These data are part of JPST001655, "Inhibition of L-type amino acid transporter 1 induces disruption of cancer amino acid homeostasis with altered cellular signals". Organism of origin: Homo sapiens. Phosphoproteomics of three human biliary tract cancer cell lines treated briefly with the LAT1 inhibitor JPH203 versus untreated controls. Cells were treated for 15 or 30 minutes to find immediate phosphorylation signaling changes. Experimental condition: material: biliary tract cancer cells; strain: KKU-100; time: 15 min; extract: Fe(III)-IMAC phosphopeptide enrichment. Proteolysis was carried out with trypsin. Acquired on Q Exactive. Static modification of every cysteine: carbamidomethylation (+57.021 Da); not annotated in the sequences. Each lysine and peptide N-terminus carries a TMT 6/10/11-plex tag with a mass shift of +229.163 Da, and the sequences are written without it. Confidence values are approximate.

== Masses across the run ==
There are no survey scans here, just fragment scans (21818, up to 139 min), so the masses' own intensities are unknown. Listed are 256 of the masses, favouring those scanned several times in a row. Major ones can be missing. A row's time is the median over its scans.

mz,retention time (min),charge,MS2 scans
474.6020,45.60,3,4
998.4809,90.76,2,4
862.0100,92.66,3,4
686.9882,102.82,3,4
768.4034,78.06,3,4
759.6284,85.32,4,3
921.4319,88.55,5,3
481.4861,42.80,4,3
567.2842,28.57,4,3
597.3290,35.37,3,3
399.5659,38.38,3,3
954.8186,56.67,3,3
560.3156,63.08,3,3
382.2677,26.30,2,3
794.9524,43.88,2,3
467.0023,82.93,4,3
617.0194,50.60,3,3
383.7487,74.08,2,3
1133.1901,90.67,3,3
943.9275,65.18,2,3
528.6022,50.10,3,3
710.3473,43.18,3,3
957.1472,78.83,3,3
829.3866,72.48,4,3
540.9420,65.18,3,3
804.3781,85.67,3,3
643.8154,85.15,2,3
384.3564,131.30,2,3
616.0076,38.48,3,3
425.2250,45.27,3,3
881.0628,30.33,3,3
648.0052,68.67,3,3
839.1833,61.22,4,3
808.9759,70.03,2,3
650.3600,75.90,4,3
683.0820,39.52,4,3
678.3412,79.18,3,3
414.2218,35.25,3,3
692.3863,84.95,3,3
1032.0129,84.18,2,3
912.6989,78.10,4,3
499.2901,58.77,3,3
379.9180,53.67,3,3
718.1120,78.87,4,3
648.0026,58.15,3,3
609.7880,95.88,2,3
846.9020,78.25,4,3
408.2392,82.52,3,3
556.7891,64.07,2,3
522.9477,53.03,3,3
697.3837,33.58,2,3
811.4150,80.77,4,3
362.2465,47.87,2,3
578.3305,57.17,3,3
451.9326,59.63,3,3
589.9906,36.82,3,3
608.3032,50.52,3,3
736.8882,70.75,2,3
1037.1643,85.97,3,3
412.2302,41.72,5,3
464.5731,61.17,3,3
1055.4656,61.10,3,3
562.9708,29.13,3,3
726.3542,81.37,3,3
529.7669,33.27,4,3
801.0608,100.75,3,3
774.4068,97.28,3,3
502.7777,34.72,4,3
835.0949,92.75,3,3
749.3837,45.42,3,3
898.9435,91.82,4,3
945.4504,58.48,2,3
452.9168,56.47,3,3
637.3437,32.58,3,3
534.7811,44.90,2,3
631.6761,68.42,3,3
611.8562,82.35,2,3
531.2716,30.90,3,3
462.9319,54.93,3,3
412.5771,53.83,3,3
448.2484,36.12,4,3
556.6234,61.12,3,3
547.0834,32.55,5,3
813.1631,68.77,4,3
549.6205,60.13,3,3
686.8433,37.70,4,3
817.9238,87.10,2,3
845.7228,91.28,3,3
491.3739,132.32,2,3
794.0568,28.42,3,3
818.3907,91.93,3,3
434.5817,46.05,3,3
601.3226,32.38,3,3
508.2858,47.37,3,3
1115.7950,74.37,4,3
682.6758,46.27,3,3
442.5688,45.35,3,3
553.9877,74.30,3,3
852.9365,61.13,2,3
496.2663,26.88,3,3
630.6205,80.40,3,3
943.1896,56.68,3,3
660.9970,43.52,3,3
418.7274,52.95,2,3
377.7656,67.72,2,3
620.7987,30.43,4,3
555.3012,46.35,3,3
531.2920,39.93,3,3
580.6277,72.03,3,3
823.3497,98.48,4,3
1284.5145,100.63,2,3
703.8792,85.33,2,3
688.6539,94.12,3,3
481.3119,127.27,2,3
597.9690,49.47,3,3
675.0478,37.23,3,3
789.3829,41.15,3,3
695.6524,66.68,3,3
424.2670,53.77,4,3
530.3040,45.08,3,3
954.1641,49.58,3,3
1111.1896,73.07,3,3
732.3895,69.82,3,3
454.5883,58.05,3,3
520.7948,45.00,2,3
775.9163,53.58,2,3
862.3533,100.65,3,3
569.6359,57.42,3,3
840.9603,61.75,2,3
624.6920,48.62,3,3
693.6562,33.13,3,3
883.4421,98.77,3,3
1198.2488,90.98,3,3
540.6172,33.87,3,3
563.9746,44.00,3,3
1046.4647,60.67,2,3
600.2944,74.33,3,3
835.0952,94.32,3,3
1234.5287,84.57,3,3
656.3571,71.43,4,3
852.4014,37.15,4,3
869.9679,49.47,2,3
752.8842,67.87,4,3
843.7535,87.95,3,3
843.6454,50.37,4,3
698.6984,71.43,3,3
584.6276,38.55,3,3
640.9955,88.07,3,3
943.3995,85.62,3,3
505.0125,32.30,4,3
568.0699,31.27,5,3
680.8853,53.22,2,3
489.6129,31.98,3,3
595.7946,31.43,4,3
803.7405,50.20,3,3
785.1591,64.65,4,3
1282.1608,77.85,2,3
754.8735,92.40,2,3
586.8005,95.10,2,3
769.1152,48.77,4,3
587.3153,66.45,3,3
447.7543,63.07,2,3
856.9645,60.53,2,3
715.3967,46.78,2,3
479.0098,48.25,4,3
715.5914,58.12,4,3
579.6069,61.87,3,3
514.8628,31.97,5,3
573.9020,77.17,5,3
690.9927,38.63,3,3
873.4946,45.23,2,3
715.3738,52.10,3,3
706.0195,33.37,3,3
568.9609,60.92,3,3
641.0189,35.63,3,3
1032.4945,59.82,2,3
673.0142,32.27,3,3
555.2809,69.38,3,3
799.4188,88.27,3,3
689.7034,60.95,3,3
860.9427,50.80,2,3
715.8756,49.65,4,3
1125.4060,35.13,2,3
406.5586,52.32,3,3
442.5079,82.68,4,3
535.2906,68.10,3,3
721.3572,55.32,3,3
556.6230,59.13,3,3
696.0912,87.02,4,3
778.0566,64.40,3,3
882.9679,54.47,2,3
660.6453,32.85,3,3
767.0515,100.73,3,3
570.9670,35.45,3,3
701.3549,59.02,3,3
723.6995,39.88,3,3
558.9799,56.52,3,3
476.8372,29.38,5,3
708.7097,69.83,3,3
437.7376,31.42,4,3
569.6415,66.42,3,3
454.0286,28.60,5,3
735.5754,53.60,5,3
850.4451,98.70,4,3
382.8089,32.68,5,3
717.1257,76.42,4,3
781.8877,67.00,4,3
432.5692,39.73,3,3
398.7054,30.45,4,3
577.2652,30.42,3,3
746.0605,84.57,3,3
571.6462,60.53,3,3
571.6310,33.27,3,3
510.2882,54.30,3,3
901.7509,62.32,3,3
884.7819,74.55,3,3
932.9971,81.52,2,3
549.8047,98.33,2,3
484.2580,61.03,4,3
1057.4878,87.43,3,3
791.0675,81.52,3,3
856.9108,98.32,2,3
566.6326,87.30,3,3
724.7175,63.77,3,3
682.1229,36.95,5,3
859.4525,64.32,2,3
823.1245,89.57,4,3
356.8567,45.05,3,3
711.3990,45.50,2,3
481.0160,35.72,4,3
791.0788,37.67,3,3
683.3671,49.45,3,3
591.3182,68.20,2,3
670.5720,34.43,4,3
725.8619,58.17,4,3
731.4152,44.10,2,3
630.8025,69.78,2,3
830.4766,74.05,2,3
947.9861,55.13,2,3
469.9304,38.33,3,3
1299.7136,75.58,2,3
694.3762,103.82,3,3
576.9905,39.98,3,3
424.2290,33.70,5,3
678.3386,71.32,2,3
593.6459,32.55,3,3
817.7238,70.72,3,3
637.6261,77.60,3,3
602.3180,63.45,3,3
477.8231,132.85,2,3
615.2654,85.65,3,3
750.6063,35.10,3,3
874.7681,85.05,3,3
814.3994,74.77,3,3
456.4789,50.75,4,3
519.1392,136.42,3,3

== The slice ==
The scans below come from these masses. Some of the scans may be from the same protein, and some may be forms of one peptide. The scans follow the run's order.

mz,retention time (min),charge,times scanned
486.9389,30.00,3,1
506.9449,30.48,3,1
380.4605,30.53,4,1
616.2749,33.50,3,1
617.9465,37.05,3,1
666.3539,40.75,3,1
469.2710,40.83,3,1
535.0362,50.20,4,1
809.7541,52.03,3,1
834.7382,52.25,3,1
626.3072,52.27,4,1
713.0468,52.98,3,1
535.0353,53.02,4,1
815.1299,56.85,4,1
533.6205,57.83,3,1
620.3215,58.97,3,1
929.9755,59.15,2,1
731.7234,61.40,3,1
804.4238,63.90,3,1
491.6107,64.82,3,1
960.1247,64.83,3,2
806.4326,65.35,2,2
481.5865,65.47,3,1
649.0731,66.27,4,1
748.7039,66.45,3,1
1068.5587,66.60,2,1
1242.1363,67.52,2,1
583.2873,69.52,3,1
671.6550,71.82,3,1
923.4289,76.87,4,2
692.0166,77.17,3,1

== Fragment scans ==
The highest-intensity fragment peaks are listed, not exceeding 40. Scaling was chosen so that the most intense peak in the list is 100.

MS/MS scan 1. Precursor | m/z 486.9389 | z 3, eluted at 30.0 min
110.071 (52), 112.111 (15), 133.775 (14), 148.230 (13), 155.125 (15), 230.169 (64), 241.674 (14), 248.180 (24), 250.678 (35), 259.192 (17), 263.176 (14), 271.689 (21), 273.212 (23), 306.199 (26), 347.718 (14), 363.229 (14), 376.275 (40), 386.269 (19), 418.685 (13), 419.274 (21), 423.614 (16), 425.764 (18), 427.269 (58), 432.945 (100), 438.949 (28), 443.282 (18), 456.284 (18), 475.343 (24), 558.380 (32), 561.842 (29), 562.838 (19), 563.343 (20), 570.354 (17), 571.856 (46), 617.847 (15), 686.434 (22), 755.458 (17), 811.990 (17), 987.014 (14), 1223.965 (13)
Peptide: RRS(+79.97)GAM(+15.99)VK
Match probability: 90%
Source protein: Heterogeneous nuclear ribonucleoprotein L (HNRNPL, P14866)
Peak annotations: intact tag 230.169; y1 376.275; y3-CH4SO 558.380; b3-H3PO4++ 306.199; y2 475.343; b2++ 271.689; b1 386.269; b2-NH3++ 263.176

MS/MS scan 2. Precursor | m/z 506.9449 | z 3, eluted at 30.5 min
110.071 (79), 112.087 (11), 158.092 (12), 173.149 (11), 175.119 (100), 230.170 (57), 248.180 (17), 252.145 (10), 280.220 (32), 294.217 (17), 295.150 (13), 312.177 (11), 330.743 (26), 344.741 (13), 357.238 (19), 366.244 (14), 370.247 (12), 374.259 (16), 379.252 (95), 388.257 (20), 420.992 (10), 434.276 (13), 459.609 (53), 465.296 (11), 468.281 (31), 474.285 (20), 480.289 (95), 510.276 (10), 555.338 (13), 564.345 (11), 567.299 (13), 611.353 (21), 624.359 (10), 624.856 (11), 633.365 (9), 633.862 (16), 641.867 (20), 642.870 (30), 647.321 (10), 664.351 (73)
Peptide: KTS(+79.97)PGPTHR
Match probability: 98%
Source protein: KN motif and ankyrin repeat domain-containing protein 1 (KANK1, Q14678)
Peak annotations: y1 175.119; b3-H3PO4++ 379.252; imm. H 110.071; y6 664.351; intact tag 230.170; parent-H3PO4+++ 474.285; b1++ 294.217; b7-H3PO4++ 555.338; y5 567.299; y2-NH3 295.150; b2++ 344.741; y1-NH3 158.092; imm. R-NH3 112.087; y2 312.177; y4 510.276; y6-NH3 647.321

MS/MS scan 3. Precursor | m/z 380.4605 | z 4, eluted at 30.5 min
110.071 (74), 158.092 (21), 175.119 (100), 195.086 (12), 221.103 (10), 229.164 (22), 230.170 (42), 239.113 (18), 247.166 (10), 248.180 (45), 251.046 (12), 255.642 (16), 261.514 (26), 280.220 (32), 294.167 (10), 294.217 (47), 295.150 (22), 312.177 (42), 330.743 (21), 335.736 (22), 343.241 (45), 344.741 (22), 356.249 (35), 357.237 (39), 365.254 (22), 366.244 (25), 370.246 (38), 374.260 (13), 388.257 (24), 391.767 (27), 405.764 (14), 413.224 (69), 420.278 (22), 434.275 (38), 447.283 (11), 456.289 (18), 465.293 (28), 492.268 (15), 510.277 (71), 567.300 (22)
Same neutral mass as scan 2, at another charge and at about the same time. Recurring here: that scan's b1++, b2++, y1, y2, y4 and y5.
Peptide: KTS(+79.97)PGPTHR
Match probability: 80%
Other contenders: KT(+79.97)SPGPTHR - 15%
These differ only in where the modification sits.
Source protein: KN motif and ankyrin repeat domain-containing protein 1 (KANK1, Q14678)
Peak annotations, taking the likeliest candidate: y1 175.119; imm. H 110.071; y4 510.277; y3 413.224; b1++ 294.217; y2 312.177; intact tag 230.170; b2++ 344.741; b2-H2O++ 335.736; y2-NH3 295.150; y5 567.300; y1-NH3 158.092; internal TH 239.113; b5-H3PO4++ 456.289; y4++ 255.642; y4-H2O 492.268; y2-H2O 294.167; internal TH-H2O 221.103

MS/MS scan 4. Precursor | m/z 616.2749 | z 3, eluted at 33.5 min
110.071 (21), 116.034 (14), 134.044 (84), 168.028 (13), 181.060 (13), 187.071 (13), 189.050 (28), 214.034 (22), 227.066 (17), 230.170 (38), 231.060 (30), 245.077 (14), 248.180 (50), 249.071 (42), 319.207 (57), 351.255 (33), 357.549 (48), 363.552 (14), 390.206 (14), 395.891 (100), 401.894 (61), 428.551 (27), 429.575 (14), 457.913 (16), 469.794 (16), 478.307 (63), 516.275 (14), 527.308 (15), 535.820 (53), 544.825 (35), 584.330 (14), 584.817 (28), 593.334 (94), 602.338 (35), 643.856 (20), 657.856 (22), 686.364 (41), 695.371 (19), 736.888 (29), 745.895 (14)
Peptide: KRET(+79.97)DDEGEDD
Match probability: 99%
Source protein: Acidic leucine-rich nuclear phosphoprotein 32 family member B (ANP32B, Q92688)
Peak annotations: b6-H3PO4++ 593.334; y1 134.044; b4-H3PO4++ 478.307; b5-H3PO4++ 535.820; y2 249.071; b8-H3PO4++ 686.364; intact tag 230.170; y2-H2O 231.060; b5++ 584.817; b7-H3PO4++ 657.856; y1-H2O 116.034

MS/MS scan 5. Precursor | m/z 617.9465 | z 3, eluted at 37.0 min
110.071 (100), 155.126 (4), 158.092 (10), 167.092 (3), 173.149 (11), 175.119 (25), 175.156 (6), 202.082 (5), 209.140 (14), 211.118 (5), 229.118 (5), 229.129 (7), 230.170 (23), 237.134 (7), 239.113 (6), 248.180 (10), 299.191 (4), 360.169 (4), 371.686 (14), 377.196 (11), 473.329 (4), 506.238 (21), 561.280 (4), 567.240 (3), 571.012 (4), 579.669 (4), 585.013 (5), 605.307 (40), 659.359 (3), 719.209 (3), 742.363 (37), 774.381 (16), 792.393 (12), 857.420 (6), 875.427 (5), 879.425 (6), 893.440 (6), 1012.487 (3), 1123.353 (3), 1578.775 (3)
Peptide: S(+79.97)TSATDTHHVEMAR
Match probability: 75%
Other contenders: ST(+79.97)SATDTHHVEMAR - 10%; STS(+79.97)ATDTHHVEMAR - 10%
These differ only in where the modification sits.
Source protein: Branched-chain alpha-ketoacid dehydrogenase kinase (BCKDK, O14874)
Peak annotations, taking the likeliest candidate: imm. H 110.071; y5 605.307; y6 742.363; y1 175.119; intact tag 230.170; y4 506.238; b6-H3PO4 774.381; internal HV-CO 209.140; y6++ 371.686; y3 377.196; y1-NH3 158.092; internal HV 237.134; y2-NH3 229.129; internal TH 239.113; y7 879.425; b7-H3PO4 875.427; internal VE 229.118; internal TH-CO 211.118; y3-NH3 360.169; b8-H3PO4 1012.487; b5-H3PO4 659.359; b3-H2O 567.240

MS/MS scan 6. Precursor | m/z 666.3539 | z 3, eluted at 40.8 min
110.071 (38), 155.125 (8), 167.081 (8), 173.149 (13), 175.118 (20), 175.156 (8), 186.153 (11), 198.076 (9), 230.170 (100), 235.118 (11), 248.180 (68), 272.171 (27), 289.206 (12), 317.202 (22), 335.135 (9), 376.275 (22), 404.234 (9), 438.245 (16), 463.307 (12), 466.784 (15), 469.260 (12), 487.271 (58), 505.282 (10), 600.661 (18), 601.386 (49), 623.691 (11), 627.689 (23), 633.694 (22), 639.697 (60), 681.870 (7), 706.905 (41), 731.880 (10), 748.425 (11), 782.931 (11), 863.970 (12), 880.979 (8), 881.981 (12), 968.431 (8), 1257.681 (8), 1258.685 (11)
Peptide: no confident match

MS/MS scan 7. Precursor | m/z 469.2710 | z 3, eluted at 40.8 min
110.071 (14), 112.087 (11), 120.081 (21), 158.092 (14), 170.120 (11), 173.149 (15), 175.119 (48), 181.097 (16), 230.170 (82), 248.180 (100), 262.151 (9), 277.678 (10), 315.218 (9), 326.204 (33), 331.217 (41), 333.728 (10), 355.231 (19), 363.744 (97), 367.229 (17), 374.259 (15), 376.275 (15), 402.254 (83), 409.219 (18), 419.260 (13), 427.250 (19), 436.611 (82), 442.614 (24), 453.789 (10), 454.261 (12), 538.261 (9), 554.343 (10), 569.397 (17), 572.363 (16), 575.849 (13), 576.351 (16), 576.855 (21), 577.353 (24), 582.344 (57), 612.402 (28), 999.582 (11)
Peptide: TAPT(+79.97)PPKR
Match probability: 99%
Source protein: Tyrosine-protein kinase ABL1 (ABL1, P00519)
Peak annotations: y4++ 363.744; b2 402.254; intact tag 230.170; parent-H3PO4+++ 436.611; b4-H3PO4 582.344; y1 175.119; b1 331.217; y3-NH3 612.402; y4-NH3++ 355.231; a2 374.259; y1-NH3 158.092; imm. R-NH3 112.087; y6-H3PO4++ 453.789; y3++ 315.218

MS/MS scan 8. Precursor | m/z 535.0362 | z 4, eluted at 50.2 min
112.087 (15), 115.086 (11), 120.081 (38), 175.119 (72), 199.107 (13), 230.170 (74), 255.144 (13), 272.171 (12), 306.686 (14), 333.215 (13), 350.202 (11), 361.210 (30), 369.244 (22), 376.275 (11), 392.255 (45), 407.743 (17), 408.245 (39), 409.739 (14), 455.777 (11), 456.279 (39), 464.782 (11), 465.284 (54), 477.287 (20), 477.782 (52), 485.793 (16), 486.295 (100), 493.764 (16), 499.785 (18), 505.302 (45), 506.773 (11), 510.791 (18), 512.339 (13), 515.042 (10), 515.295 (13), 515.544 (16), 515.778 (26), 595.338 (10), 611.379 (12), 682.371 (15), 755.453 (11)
Peptide: RPESFTT(+79.97)PEGPKPR
Match probability: 70%
Other contenders: RPESFT(+79.97)TPEGPKPR - 20%
These differ only in where the modification sits.
Source protein: Histone RNA hairpin-binding protein (SLBP, Q14493)
Peak annotations, taking the likeliest candidate: intact tag 230.170; y1 175.119; y5++ 392.255; y7++ 505.302; imm. F 120.081; b7-H3PO4++ 515.778; b4-NH3 682.371; imm. R-NH3 112.087; b3++ 306.686; y2-NH3 255.144; internal GPK 512.339; y2 272.171; b4++ 350.202; b3-NH3 595.338

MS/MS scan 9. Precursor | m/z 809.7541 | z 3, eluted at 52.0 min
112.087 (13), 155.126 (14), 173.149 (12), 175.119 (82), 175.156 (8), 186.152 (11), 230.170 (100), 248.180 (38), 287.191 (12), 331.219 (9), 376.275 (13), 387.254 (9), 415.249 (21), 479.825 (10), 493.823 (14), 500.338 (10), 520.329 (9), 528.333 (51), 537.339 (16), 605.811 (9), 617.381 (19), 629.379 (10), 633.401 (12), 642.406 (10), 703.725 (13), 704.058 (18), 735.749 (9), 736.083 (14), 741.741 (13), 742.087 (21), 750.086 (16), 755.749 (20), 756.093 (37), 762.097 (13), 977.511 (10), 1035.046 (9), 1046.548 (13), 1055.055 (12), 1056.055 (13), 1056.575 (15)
Peptide: GQLTKS(+79.97)PLAQM(+15.99)EEERR
Match probability: 99%
Source protein: Septin-7 (SEPTIN7, Q16181)
Peak annotations: intact tag 230.170; y1 175.119; b3 528.333; b2 415.249; b5++ 493.823; imm. R-NH3 112.087; b1 287.191; b8-H3PO4++ 633.401; a3 500.338; b4 629.379; y2 331.219; a2 387.254

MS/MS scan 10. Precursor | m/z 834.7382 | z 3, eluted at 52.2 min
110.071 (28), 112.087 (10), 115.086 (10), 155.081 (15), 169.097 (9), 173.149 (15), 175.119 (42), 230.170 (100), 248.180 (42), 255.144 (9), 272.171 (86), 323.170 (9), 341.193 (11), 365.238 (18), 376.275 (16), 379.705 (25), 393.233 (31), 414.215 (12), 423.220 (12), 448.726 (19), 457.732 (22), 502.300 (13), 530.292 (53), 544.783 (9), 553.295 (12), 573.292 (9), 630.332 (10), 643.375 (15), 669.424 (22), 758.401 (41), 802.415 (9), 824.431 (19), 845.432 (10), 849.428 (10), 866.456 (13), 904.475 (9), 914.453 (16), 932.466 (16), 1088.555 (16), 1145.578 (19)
Peptide: YHLDSSVGGPGPAAGPGGTRS(+79.97)PR
Match probability: 98%
Source protein: Rho GTPase-activating protein SYDE1 (SYDE1, Q6ZW31)
Peak annotations: intact tag 230.170; y2 272.171; b2 530.292; y1 175.119; b4 758.401; b1 393.233; imm. H 110.071; b4++ 379.705; b6-H2O++ 457.732; b9 1145.578; a1 365.238; b6 932.466; b6-H2O 914.453; b8 1088.555; internal GP 155.081; b3 643.375; y9-H3PO4 866.456; a2 502.300; y12-H3PO4++ 553.295; b5++ 423.220; b5-H2O++ 414.215; y3-H3PO4 341.193; y14-H3PO4++ 630.332; b5 845.432; imm. R-NH3 112.087; internal PA 169.097; b8++ 544.783; internal PGPA 323.170; a6 904.475; b9++ 573.292; y2-NH3 255.144

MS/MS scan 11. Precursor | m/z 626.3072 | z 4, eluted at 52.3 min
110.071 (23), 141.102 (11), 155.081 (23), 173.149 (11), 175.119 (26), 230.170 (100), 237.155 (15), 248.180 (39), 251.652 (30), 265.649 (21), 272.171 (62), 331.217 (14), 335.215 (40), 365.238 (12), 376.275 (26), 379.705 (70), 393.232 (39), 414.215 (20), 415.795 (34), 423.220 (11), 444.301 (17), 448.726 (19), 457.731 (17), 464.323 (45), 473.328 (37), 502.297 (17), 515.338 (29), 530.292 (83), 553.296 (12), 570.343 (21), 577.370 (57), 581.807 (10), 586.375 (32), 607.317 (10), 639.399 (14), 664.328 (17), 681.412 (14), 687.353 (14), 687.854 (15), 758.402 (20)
Same neutral mass as scan 10, at another charge and at about the same time. Shared peaks include scan 10's b1, b2, b4, b4++, b5++, y1 and y2.
Peptide: YHLDSSVGGPGPAAGPGGTRS(+79.97)PR
Match probability: 85%
Source protein: Rho GTPase-activating protein SYDE1 (SYDE1, Q6ZW31)
Peak annotations: intact tag 230.170; b2 530.292; b4++ 379.705; y2 272.171; b1 393.232; y1 175.119; internal GP 155.081; imm. H 110.071; b2++ 265.649; b4 758.402; b5-H2O++ 414.215; b6-H2O++ 457.731; a2 502.297; y16-H3PO4++ isotope 687.854; y16-H3PO4++ 687.353; a1 365.238; y12-H3PO4++ 553.296; b5++ 423.220; y13-H3PO4++ 581.807

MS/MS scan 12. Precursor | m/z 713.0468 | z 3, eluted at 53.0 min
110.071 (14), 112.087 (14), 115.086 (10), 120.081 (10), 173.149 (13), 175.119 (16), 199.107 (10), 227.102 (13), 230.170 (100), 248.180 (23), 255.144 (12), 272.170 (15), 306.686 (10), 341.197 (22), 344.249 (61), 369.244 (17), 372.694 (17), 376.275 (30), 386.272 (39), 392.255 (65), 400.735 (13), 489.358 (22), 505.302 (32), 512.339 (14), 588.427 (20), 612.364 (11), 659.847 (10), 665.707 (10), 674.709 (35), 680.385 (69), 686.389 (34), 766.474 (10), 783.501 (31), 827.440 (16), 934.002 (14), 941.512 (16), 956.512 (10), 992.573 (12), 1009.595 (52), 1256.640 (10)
Peptide: RPES(+79.97)FTTPEGPKPR
Match probability: 90%
Other contenders: RPESFTT(+79.97)PEGPKPR - 5%
These differ only in where the modification sits.
Source protein: Histone RNA hairpin-binding protein (SLBP, Q14493)
Peak annotations, taking the likeliest candidate: intact tag 230.170; parent-H3PO4+++ 680.385; y5++ 392.255; y7 1009.595; b1 386.272; y7++ 505.302; y5 783.501; b4-H3PO4++ 341.197; y13-H3PO4++ 827.440; y1 175.119; y2 272.170; imm. R-NH3 112.087; internal GPK 512.339; internal PE 227.102; y2-NH3 255.144; y7-NH3 992.573; b3 612.364; b9-H3PO4 1256.640; imm. F 120.081; internal TP 199.107; b3++ 306.686; y5-NH3 766.474

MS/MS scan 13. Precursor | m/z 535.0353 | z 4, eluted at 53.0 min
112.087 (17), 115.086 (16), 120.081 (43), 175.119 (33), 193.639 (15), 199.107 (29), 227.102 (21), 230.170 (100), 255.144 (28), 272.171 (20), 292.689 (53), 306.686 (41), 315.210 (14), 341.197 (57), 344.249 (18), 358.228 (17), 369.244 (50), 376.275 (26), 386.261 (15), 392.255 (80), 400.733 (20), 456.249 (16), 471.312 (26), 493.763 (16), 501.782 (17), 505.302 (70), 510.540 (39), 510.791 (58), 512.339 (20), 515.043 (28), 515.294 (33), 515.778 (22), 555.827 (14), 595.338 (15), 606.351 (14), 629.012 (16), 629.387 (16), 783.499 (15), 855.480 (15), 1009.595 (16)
The same neutral mass as scan 12, at another charge and at about the same time. Recurring here: that scan's b3++, y1, y2, y5, y5++, y7 and y7++.
Peptide: RPES(+79.97)FTTPEGPKPR
Match probability: 98%
Source protein: Histone RNA hairpin-binding protein (SLBP, Q14493)
Peak annotations: intact tag 230.170; y5++ 392.255; y7++ 505.302; parent-H3PO4++++ isotope 510.791; b4-H3PO4++ 341.197; imm. F 120.081; b3++ 306.686; parent-H3PO4++++ 510.540; y1 175.119; internal TP 199.107; y2-NH3 255.144; b7-H3PO4++ 515.778; internal PE 227.102; y2 272.171; internal GPK 512.339; imm. R-NH3 112.087; y7 1009.595; y5 783.499; b1++ 193.639; b3-NH3 595.338; y9++ 606.351; y8++ 555.827

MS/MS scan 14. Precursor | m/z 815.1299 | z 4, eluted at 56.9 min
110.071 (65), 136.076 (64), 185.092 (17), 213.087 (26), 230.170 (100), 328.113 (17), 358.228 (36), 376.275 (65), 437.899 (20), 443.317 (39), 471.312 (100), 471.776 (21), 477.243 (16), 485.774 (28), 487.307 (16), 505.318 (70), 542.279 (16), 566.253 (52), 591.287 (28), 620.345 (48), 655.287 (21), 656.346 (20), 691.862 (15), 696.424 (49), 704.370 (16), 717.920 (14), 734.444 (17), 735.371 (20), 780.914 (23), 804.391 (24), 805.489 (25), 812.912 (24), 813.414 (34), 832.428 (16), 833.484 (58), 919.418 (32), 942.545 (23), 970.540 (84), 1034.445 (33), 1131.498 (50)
Peptide: AGIPQHHPPM(+15.99)AQNLQYPDDS(+79.97)DDEK
Match probability: 99%
Source protein: Nectin-1 (NECTIN1, Q15223)
Peak annotations: b3 471.312; intact tag 230.170; b7 970.540; y2 505.318; y1 376.275; imm. H 110.071; imm. Y 136.076; b6 833.484; y8-H3PO4++ 566.253; y8-H3PO4 1131.498; b5 696.424; y3 620.345; a3 443.317; b2 358.228; b13++ isotope 813.414; y7-H3PO4 1034.445; y6-H3PO4 919.418; b7++ 485.774; internal PD 213.087; a6 805.489; b13++ 812.912; y5-H3PO4 804.391; a7 942.545; internal PPM(+15.99)AQN 655.287; b10++ 656.346; b10+++ 437.899; y4 735.371; internal PD-CO 185.092; internal PDD 328.113; y2-H2O 487.307; b13+++ 542.279; b11++ 691.862

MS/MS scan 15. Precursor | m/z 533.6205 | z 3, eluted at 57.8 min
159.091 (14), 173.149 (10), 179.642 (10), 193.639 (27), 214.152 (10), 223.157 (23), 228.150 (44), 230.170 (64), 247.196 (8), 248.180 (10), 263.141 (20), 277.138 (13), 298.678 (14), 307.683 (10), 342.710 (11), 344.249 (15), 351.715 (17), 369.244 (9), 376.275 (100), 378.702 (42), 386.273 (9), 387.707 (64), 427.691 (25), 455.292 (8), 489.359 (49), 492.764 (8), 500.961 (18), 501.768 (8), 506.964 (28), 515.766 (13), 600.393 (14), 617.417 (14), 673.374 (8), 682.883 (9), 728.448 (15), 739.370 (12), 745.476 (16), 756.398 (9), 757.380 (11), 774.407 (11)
Peptide: RS(+79.97)WDQQIK
Match probability: 99%
Source protein: Histone RNA hairpin-binding protein (SLBP, Q14493)
Peak annotations: y1 376.275; intact tag 230.170; y2 489.359; b2-H3PO4++ 228.150; b4-H3PO4++ 378.702; b1++ 193.639; b4++ 427.691; parent-H3PO4+++ 500.961; y4 745.476; y4-NH3 728.448; y3-NH3 600.393; y3 617.417; imm. W 159.091; b2++ 277.138; b1 386.273; b4-H3PO4 756.398; b2-H3PO4 455.292

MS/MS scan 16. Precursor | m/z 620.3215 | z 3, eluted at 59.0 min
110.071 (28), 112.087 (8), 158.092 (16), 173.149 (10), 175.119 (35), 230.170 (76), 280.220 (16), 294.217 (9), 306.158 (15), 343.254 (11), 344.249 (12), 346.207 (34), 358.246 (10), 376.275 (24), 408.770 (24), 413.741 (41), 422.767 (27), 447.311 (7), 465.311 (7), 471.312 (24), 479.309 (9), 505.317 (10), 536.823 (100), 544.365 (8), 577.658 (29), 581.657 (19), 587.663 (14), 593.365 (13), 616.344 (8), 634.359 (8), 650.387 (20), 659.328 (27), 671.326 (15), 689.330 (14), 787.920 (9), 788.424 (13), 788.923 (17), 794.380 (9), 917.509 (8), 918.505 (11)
Peptide: KQELDLNSS(+79.97)MR
Match probability: 70%
Other contenders: KQELDLNS(+79.97)SMR - 30%
These differ only in where the modification sits.
Source protein: Protein PALS1 (PALS1, Q8N3R9)
Peak annotations, taking the likeliest candidate: b5++ 536.823; intact tag 230.170; y1 175.119; b3++ 422.767; b7++ 650.387; y1-NH3 158.092; y2 306.158; parent-H3PO4+++ 587.663; b6++ 593.365; b2++ 358.246; b1++ 294.217; b4++ 479.309; imm. R-NH3 112.087

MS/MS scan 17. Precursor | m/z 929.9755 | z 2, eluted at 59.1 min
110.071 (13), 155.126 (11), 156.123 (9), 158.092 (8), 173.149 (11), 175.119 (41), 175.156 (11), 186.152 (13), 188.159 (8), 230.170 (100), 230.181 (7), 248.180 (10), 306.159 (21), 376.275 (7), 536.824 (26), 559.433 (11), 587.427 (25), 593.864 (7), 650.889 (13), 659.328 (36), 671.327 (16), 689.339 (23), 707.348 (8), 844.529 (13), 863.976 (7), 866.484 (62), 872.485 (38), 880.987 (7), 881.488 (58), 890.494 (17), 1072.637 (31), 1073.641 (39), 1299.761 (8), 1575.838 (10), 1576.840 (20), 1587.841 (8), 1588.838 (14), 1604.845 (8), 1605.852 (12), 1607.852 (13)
Peptide: KQELDLNSS(+79.97)MR
Match probability: 65%
Other contenders: KQELDLNS(+79.97)SMR - 30%
These differ only in where the modification sits.
Source protein: Protein PALS1 (PALS1, Q8N3R9)
Peak annotations, taking the likeliest candidate: intact tag 230.170; y1 175.119; b5 isotope 1073.641; b5 1072.637; b5++ 536.824; b1 587.427; y6-H3PO4 689.339; y2 306.159; b3 844.529; a1 559.433; b7 1299.761; y1-NH3 158.092; parent-H3PO4++ 880.987

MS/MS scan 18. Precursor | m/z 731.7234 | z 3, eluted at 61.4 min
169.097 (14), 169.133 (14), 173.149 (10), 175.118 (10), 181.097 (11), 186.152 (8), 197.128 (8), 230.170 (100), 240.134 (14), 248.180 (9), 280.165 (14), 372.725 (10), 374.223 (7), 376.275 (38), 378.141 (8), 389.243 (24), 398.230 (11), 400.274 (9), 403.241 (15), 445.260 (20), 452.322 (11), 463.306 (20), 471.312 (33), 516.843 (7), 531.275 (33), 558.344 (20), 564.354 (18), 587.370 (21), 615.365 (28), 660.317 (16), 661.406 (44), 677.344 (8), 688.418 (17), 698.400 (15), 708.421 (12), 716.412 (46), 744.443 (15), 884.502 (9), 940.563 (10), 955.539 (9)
Peptide: GSALGTPAAAEPVT(+79.97)PTSK
Match probability: 99%
Source protein: Tyrosine-protein kinase ABL1 (ABL1, P00519)
Peak annotations: intact tag 230.170; b6 716.412; y4 661.406; y1 376.275; b5 615.365; a5 587.370; b3 445.260; y2 463.306; b4 558.344; y3 564.354; a6 688.418; b6-H2O 698.400; y5-H3PO4 744.443; internal PV-CO 169.133; internal PAA 240.134; internal PA 169.097; y7-H3PO4 940.563; y5-H3PO4++ 372.725; b9 955.539; b8 884.502; internal PV 197.128; internal PVT(+79.97) 378.141; b2 374.223

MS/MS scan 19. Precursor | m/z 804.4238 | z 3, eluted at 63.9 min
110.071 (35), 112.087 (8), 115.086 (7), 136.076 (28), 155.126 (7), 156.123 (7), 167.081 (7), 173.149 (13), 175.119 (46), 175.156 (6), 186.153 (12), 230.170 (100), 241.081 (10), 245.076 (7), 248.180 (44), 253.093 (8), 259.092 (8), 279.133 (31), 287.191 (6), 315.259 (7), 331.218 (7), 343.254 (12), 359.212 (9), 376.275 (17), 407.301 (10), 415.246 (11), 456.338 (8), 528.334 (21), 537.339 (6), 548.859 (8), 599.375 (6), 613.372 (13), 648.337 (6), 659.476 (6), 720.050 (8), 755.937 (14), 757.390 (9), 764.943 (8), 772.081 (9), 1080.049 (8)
Against scan 9, this peptide measures about 15.99 Da lighter. Shared peaks include that scan's b1, b2, b3, y1 and y2.
Peptide: GQLTKS(+79.97)PLAQMEEERR
Match probability: 70%
Other contenders: GQLT(+79.97)KSPLAQMEEERR - 20%
These differ only in where the modification sits.
Source protein: Septin-7 (SEPTIN7, Q16181)
Peak annotations, taking the likeliest candidate: intact tag 230.170; y1 175.119; b3 528.334; b2 415.246; imm. R-NH3 112.087; y2 331.218; b1 287.191

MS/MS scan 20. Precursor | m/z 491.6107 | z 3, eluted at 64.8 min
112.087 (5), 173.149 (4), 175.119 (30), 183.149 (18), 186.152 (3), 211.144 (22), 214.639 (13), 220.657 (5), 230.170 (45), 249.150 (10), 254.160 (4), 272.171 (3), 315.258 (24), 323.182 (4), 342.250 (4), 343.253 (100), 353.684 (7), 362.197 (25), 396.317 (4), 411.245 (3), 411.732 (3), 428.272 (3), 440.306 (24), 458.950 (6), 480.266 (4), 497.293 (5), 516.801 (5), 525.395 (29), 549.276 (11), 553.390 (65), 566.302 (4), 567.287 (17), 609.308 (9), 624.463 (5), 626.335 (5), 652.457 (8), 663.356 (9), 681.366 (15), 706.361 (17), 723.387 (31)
Peptide: LPLVPES(+79.97)PRR
Match probability: 99%
Source protein: Zinc finger C3HC-type protein 1 (ZC3HC1, Q86WB0)
Peak annotations: b1 343.253; b3 553.390; intact tag 230.170; y6-H3PO4 723.387; y1 175.119; a3 525.395; y6-H3PO4++ 362.197; b2 440.306; a1 315.258; internal PL 211.144; internal PL-CO 183.149; y3++ 214.639; y4-H3PO4++ 249.150; b4 652.457; parent-H3PO4+++ 458.950; y4-H3PO4 497.293; imm. R-NH3 112.087; y9-H3PO4++ 516.801; a4 624.463; y5-H3PO4 626.335; internal PR 254.160; y7-H3PO4++ 411.732; y3 428.272; y3-NH3 411.245

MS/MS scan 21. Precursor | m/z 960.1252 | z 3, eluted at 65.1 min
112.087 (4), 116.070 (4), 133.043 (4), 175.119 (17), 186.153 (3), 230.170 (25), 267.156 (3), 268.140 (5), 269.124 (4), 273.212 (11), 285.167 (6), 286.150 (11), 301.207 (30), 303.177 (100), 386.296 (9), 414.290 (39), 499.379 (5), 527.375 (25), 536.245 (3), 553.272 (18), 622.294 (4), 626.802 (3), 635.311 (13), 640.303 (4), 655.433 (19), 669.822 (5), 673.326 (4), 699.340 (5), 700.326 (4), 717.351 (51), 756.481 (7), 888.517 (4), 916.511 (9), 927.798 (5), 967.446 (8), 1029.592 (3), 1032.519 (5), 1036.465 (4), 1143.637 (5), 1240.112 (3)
Peptide: ALIQTCLNSPDS(+79.97)PPRSDPTTDQR
Match probability: 95%
Source protein: Serum response factor (SRF, P11831)
Peak annotations: y2 303.177; y6 717.351; b2 414.290; b1 301.207; b3 527.375; intact tag 230.170; b4 655.433; internal PPRSD 553.272; y1 175.119; y11++ 635.311; a1 273.212; y2-NH3 286.150; a2 386.296; b6 916.511; b5 756.481; y2-H2O 285.167; y6-H2O 699.340; y12-H3PO4++ 669.822; b17-H3PO4++ 1032.519; b8 1143.637; a3 499.379; a6 888.517; imm. R-NH3 112.087; imm. C(cam) 133.043; y6-NH3 700.326; b7 1029.592; y11-NH3++ 626.802

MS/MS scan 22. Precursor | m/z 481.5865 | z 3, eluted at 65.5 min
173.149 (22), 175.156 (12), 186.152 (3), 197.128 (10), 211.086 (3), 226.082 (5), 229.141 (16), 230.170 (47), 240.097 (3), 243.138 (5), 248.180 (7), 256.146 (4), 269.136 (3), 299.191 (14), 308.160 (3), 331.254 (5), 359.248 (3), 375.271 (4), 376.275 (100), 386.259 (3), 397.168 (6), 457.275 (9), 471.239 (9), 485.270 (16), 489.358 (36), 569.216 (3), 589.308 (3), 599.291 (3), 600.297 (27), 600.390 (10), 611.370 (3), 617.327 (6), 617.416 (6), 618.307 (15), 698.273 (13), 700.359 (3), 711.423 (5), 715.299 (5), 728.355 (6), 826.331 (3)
Compared with scan 15, the neutral mass is about 156.10 Da lighter. The peaks in common include scan 15's y1, y2 and y3.
Peptide: S(+79.97)WDQQIK
Match probability: 99%
Source protein: Histone RNA hairpin-binding protein (SLBP, Q14493)
Peak annotations: y1 376.275; intact tag 230.170; y2 489.358; b3-H3PO4 600.297; b2-H3PO4 485.270; b3 698.273; y3-NH3 600.390; b4-H3PO4 728.355; b1 397.168; y3 617.416; b4 826.331; y1-NH3 359.248

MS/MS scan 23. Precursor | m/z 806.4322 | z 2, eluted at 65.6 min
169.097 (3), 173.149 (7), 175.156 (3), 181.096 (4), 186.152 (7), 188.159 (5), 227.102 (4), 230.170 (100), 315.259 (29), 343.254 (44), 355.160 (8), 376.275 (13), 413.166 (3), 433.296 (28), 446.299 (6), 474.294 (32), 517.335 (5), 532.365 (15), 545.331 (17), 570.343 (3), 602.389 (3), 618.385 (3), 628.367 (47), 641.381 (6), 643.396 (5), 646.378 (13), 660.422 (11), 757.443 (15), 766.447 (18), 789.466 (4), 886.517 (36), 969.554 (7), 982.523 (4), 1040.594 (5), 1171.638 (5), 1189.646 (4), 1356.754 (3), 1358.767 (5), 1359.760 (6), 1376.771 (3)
Peptide: IMAT(+79.97)PEQVGK
Match probability: 99%
Source protein: X-ray repair cross-complementing protein 6 (XRCC6, P12956)
Peak annotations: intact tag 230.170; b4-H3PO4 628.367; b1 343.254; y6 886.517; b2 474.294; a1 315.259; y2 433.296; b3 545.331; y3 532.365; parent-H3PO4++ 757.443; y1 376.275; y4 660.422; internal PEQ 355.160; y7-H3PO4 969.554; a2 446.299; a3 517.335; y8-H3PO4 1040.594; y4-NH3 643.396; y9-H3PO4 1171.638; internal PE 227.102; b7-H3PO4 982.523; y5 789.466

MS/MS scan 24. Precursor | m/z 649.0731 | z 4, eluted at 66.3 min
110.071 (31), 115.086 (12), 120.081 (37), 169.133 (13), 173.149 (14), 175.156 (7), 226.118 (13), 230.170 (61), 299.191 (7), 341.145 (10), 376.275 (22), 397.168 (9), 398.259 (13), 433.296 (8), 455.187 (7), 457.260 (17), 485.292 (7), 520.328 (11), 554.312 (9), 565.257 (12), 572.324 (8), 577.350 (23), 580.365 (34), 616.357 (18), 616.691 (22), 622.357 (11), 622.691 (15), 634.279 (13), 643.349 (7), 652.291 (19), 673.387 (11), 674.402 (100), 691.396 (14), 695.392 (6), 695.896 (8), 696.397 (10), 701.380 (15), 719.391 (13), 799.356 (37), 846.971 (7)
Peptide: S(+79.97)VSSFPVPQDNVDTHPGSGK
Match probability: 99%
Source protein: Autophagy-related protein 16-1 (ATG16L1, Q676U5)
Peak annotations: y5 674.402; intact tag 230.170; imm. F 120.081; b5-H2O 799.356; imm. H 110.071; y4 577.350; y1 376.275; b4-H2O 652.291; b5-H3PO4 719.391; b2-H3PO4 398.259; internal PQ 226.118; b3-H2O 565.257; y3 520.328; internal PQD 341.145; b1 397.168; b4-H3PO4 572.324; y2 433.296; internal PQDN 455.187; b3-H3PO4 485.292

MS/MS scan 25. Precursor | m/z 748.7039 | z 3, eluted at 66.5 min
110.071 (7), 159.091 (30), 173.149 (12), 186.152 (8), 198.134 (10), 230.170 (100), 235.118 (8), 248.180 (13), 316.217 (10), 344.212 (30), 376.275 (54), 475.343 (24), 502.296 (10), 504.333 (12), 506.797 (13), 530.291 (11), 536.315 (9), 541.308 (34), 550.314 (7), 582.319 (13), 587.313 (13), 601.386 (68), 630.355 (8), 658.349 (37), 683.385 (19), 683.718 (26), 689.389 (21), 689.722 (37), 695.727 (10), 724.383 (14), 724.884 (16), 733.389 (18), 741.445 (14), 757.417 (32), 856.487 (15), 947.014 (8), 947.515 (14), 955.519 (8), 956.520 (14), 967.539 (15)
Peptide: NWGAVVRS(+79.97)PEGT(+79.97)PQK
Match probability: 99%
Source protein: Zinc finger C3HC-type protein 1 (ZC3HC1, Q86WB0)
Peak annotations: intact tag 230.170; y3 601.386; y1 376.275; b4 658.349; b8-H3PO4++ 541.308; b5 757.417; b1 344.212; imm. W 159.091; y7-H3PO4 967.539; b6 856.487; y5-H3PO4 741.445; b7++ 506.797; b3 587.313; y2 504.333; b2 530.291; a2 502.296; a1 316.217; a4 630.355

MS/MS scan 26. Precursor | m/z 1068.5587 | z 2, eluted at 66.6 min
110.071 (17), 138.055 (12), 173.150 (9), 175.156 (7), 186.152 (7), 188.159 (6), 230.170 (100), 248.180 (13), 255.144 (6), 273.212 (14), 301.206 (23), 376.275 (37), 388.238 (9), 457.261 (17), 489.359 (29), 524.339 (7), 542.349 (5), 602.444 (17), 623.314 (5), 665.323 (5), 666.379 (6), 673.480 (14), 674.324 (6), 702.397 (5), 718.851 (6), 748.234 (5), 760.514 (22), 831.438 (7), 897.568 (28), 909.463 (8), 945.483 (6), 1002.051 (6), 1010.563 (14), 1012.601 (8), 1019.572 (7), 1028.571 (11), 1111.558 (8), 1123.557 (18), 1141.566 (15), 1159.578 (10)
Peptide: ASS(+79.97)LNENVDHSALLK
Match probability: 70%
Other contenders: ASSLNENVDHS(+79.97)ALLK - 25%
These differ only in where the modification sits.
Source protein: Neurabin-2 (PPP1R9B, Q96SB3)
Peak annotations, taking the likeliest candidate: intact tag 230.170; y1 376.275; y2 489.359; y6 897.568; b1 301.206; y5 760.514; b3-H3PO4 457.261; imm. H 110.071; y3 602.444; b9-H3PO4 1141.566; y4 673.480; a1 273.212; b2 388.238; y7 1012.601; y14-H2O++ 909.463; parent-H3PO4++ 1019.572; b12-H3PO4++ 718.851

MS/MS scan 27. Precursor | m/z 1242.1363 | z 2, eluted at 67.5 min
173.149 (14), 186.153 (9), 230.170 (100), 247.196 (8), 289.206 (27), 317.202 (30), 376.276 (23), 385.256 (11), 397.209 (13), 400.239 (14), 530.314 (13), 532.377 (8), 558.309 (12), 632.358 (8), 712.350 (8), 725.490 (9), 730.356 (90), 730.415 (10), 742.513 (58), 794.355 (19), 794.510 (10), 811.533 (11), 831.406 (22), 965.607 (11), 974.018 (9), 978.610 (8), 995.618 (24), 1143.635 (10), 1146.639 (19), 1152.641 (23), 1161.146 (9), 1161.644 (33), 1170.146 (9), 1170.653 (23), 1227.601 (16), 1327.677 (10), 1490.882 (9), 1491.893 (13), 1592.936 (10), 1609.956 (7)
Peptide: SM(+15.99)GTGDTPGLEVPSS(+79.97)PLRK
Match probability: 90%
Source protein: Zinc finger C3HC-type protein 1 (ZC3HC1, Q86WB0)
Peak annotations: intact tag 230.170; b6-CH4SO 730.356; y4 742.513; b1 317.202; a1 289.206; y7-H3PO4 995.618; y1 376.276; b7-CH4SO 831.406; b6 794.355; b11-CH4SO 1227.601; b2-CH4SO 400.239; internal PGLE 397.209; y12-H3PO4 isotope 1491.893; b4-CH4SO 558.309; y5-H3PO4 811.533; y12-H3PO4 1490.882; y4-NH3 725.490; y2 532.377

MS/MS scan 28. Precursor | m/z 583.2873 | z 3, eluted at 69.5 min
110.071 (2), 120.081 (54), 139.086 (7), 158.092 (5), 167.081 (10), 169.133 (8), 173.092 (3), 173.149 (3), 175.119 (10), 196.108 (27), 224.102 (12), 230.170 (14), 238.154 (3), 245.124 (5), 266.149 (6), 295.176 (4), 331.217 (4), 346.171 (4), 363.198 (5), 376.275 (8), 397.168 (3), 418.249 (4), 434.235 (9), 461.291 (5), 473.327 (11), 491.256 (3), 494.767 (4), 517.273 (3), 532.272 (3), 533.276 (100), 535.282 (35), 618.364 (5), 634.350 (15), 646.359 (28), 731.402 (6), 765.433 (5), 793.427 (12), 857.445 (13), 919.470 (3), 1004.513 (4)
Peptide: TSDIFGS(+79.97)PVTATSR
Match probability: 99%
Source protein: Jupiter microtubule associated homolog 2 (JPT2, Q9H910)
Peak annotations: b3 533.276; imm. F 120.081; y5 535.282; b4 646.359; y6 634.350; intact tag 230.170; y9-H3PO4 857.445; b5 793.427; y1 175.119; y4 434.235; y7 731.402; y3 363.198; a4 618.364; y2-NH3 245.124; y1-NH3 158.092; a5 765.433; b1 331.217; y3-NH3 346.171; b2 418.249; y10-H3PO4 1004.513; b7-H3PO4 919.470; internal TA 173.092; y5-H2O 517.273

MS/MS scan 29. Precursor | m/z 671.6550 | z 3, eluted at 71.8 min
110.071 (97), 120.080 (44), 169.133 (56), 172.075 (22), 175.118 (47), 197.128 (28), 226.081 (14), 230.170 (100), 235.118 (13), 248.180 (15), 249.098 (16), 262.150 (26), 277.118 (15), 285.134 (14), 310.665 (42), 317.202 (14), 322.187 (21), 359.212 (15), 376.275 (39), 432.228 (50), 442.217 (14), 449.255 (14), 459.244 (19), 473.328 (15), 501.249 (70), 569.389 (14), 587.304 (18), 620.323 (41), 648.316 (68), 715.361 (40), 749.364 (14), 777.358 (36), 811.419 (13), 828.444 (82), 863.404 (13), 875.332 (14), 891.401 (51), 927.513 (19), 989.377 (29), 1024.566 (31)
Peptide: SDS(+79.97)FENPVLQQHFR
Match probability: 99%
Source protein: X-ray repair cross-complementing protein 6 (XRCC6, P12956)
Peak annotations: intact tag 230.170; imm. H 110.071; y6 828.444; b3-H3PO4 501.249; b4-H3PO4 648.316; internal PV-CO 169.133; b6-H3PO4 891.401; b2 432.228; y1 175.118; imm. F 120.080; y5 715.361; b5-H3PO4 777.358; y8 1024.566; b6 989.377; internal PV 197.128; y2 322.187; y3 459.244; y7 927.513; y4 587.304; internal FE 277.118; y3-NH3 442.217; internal HF 285.134; b5 875.332; b1 317.202; y6-NH3 811.419

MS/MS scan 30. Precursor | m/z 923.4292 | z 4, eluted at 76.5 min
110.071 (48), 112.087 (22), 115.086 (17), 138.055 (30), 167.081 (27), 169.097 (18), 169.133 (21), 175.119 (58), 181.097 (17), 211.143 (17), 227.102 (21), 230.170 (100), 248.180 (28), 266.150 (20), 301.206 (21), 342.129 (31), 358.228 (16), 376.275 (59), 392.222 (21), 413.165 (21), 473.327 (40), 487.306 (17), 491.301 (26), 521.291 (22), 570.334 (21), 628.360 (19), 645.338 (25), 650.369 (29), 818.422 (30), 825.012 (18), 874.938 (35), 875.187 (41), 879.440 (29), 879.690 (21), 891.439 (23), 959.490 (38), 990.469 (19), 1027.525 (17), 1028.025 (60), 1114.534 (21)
Peptide: AGYLS(+79.97)DGDS(+79.97)PERPAGPPSPTSFRPYEVGPAAR
Match probability: 75%
Other contenders: AGYLS(+79.97)DGDSPERPAGPPS(+79.97)PTSFRPYEVGPAAR - 5%
These differ only in where the modification sits.
Source protein: Rho GTPase-activating protein SYDE1 (SYDE1, Q6ZW31)
Peak annotations, taking the likeliest candidate: intact tag 230.170; y1 175.119; y9 959.490; b6-H3PO4 818.422; imm. R-NH3 112.087; b3 521.291; b1 301.206; y6 570.334; b8-H3PO4 990.469; y20++ 1027.525; b2 358.228

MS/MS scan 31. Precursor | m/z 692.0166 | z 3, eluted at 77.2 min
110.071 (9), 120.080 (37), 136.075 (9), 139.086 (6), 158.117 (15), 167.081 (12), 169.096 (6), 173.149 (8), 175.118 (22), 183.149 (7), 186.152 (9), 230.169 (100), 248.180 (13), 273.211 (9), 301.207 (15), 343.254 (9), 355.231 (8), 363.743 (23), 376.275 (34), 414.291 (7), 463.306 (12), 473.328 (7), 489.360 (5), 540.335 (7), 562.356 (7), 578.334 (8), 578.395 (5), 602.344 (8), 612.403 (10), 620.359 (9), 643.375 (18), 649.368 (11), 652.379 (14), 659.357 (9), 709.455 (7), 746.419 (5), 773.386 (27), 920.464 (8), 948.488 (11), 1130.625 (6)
Peptide: unknown

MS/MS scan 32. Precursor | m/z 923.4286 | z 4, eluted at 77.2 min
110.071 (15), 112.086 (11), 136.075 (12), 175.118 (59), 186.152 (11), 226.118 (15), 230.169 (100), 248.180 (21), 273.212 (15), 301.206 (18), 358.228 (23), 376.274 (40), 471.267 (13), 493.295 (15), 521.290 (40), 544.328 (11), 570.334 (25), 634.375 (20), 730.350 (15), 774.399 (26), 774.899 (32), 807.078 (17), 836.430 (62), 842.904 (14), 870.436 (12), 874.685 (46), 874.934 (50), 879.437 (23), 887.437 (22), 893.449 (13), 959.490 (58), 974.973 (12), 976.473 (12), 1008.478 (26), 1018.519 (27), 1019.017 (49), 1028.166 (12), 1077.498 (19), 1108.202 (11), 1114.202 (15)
Peptide: AGYLSDGDS(+79.97)PERPAGPPS(+79.97)PTSFRPYEVGPAAR
Match probability: 85%
Source protein: Rho GTPase-activating protein SYDE1 (SYDE1, Q6ZW31)
Peak annotations: intact tag 230.169; b6 836.430; y1 175.118; y9 959.490; y20-H3PO4++ isotope 1019.017; b3 521.290; y14++ isotope 774.899; y20-H3PO4++ 1018.519; y14++ 774.399; b8 1008.478; y6 570.334; b2 358.228; b4 634.375; b9-H3PO4 1077.498; b1 301.206; a3 493.295; a1 273.212; internal PAG 226.118; b12-H3PO4++ 730.350; b15-H3PO4++ 842.904; y5 471.267; b7 893.449; imm. Y 136.075; imm. R-NH3 112.086

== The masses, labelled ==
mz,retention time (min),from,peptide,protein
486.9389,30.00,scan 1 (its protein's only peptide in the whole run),RRS(+79.97)GAM(+15.99)VK,HNRNPL (rests on one peptide)
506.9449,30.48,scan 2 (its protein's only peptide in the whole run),KTS(+79.97)PGPTHR,KANK1 (rests on one peptide)
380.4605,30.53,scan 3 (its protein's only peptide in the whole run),KTS(+79.97)PGPTHR (site uncertain),KANK1 (rests on one peptide)
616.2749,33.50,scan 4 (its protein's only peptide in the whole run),KRET(+79.97)DDEGEDD,ANP32B (rests on one peptide)
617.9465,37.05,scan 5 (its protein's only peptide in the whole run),S(+79.97)TSATDTHHVEMAR (site uncertain),BCKDK (rests on one peptide)
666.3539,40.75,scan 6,unknown,-
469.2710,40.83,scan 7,TAPT(+79.97)PPKR,ABL1
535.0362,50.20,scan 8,RPESFTT(+79.97)PEGPKPR (site uncertain),SLBP
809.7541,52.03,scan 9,GQLTKS(+79.97)PLAQM(+15.99)EEERR,SEPTIN7
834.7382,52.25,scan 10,YHLDSSVGGPGPAAGPGGTRS(+79.97)PR,SYDE1
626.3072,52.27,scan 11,YHLDSSVGGPGPAAGPGGTRS(+79.97)PR,SYDE1
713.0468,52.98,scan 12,RPES(+79.97)FTTPEGPKPR (site uncertain),SLBP
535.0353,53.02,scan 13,RPES(+79.97)FTTPEGPKPR,SLBP
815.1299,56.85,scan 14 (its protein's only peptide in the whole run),AGIPQHHPPM(+15.99)AQNLQYPDDS(+79.97)DDEK,NECTIN1 (rests on one peptide)
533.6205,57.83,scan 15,RS(+79.97)WDQQIK,SLBP
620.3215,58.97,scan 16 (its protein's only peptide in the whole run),KQELDLNSS(+79.97)MR (site uncertain),PALS1 (rests on one peptide)
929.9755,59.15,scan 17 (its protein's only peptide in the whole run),KQELDLNSS(+79.97)MR (site uncertain),PALS1 (rests on one peptide)
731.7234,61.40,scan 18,GSALGTPAAAEPVT(+79.97)PTSK,ABL1
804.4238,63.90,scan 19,GQLTKS(+79.97)PLAQMEEERR (site uncertain),SEPTIN7
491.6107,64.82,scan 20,LPLVPES(+79.97)PRR,ZC3HC1
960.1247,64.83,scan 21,ALIQTCLNSPDS(+79.97)PPRSDPTTDQR,SRF
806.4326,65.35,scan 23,IMAT(+79.97)PEQVGK,XRCC6
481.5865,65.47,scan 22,S(+79.97)WDQQIK,SLBP
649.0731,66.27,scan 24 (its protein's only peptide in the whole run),S(+79.97)VSSFPVPQDNVDTHPGSGK,ATG16L1 (rests on one peptide)
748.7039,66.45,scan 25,NWGAVVRS(+79.97)PEGT(+79.97)PQK,ZC3HC1
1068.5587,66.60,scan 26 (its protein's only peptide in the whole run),ASS(+79.97)LNENVDHSALLK (site uncertain),PPP1R9B (rests on one peptide)
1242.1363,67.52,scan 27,SM(+15.99)GTGDTPGLEVPSS(+79.97)PLRK,ZC3HC1
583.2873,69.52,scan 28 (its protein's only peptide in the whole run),TSDIFGS(+79.97)PVTATSR,JPT2 (rests on one peptide)
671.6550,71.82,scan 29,SDS(+79.97)FENPVLQQHFR,XRCC6
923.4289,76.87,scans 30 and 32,AGYLSDGDS(+79.97)PERPAGPPS(+79.97)PTSFRPYEVGPAAR,SYDE1
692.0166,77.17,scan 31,unknown,-

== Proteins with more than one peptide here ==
- Scans 7 and 18: 2 peptides of Tyrosine-protein kinase ABL1 (ABL1, P00519). These scans cover residues 610-617 and 839-856 of its 1130 residues.
- Scans 8, 12, 13, 15 and 22: 3 peptides of Histone RNA hairpin-binding protein (SLBP, Q14493). These scans cover residues 56-69 and 181-188 of its 270 residues.
- Scans 10, 11, 30 and 32: 2 peptides of Rho GTPase-activating protein SYDE1 (SYDE1, Q6ZW31). These scans cover residues 204-258 of its 735 residues.
- Scans 20, 25 and 27: 3 peptides of Zinc finger C3HC-type protein 1 (ZC3HC1, Q86WB0). These scans cover residues 17-31, 315-324 and 381-399 of its 502 residues.
- Scans 23 and 29: 2 peptides of X-ray repair cross-complementing protein 6 (XRCC6, P12956). These scans cover residues 452-461 and 475-488 of its 609 residues.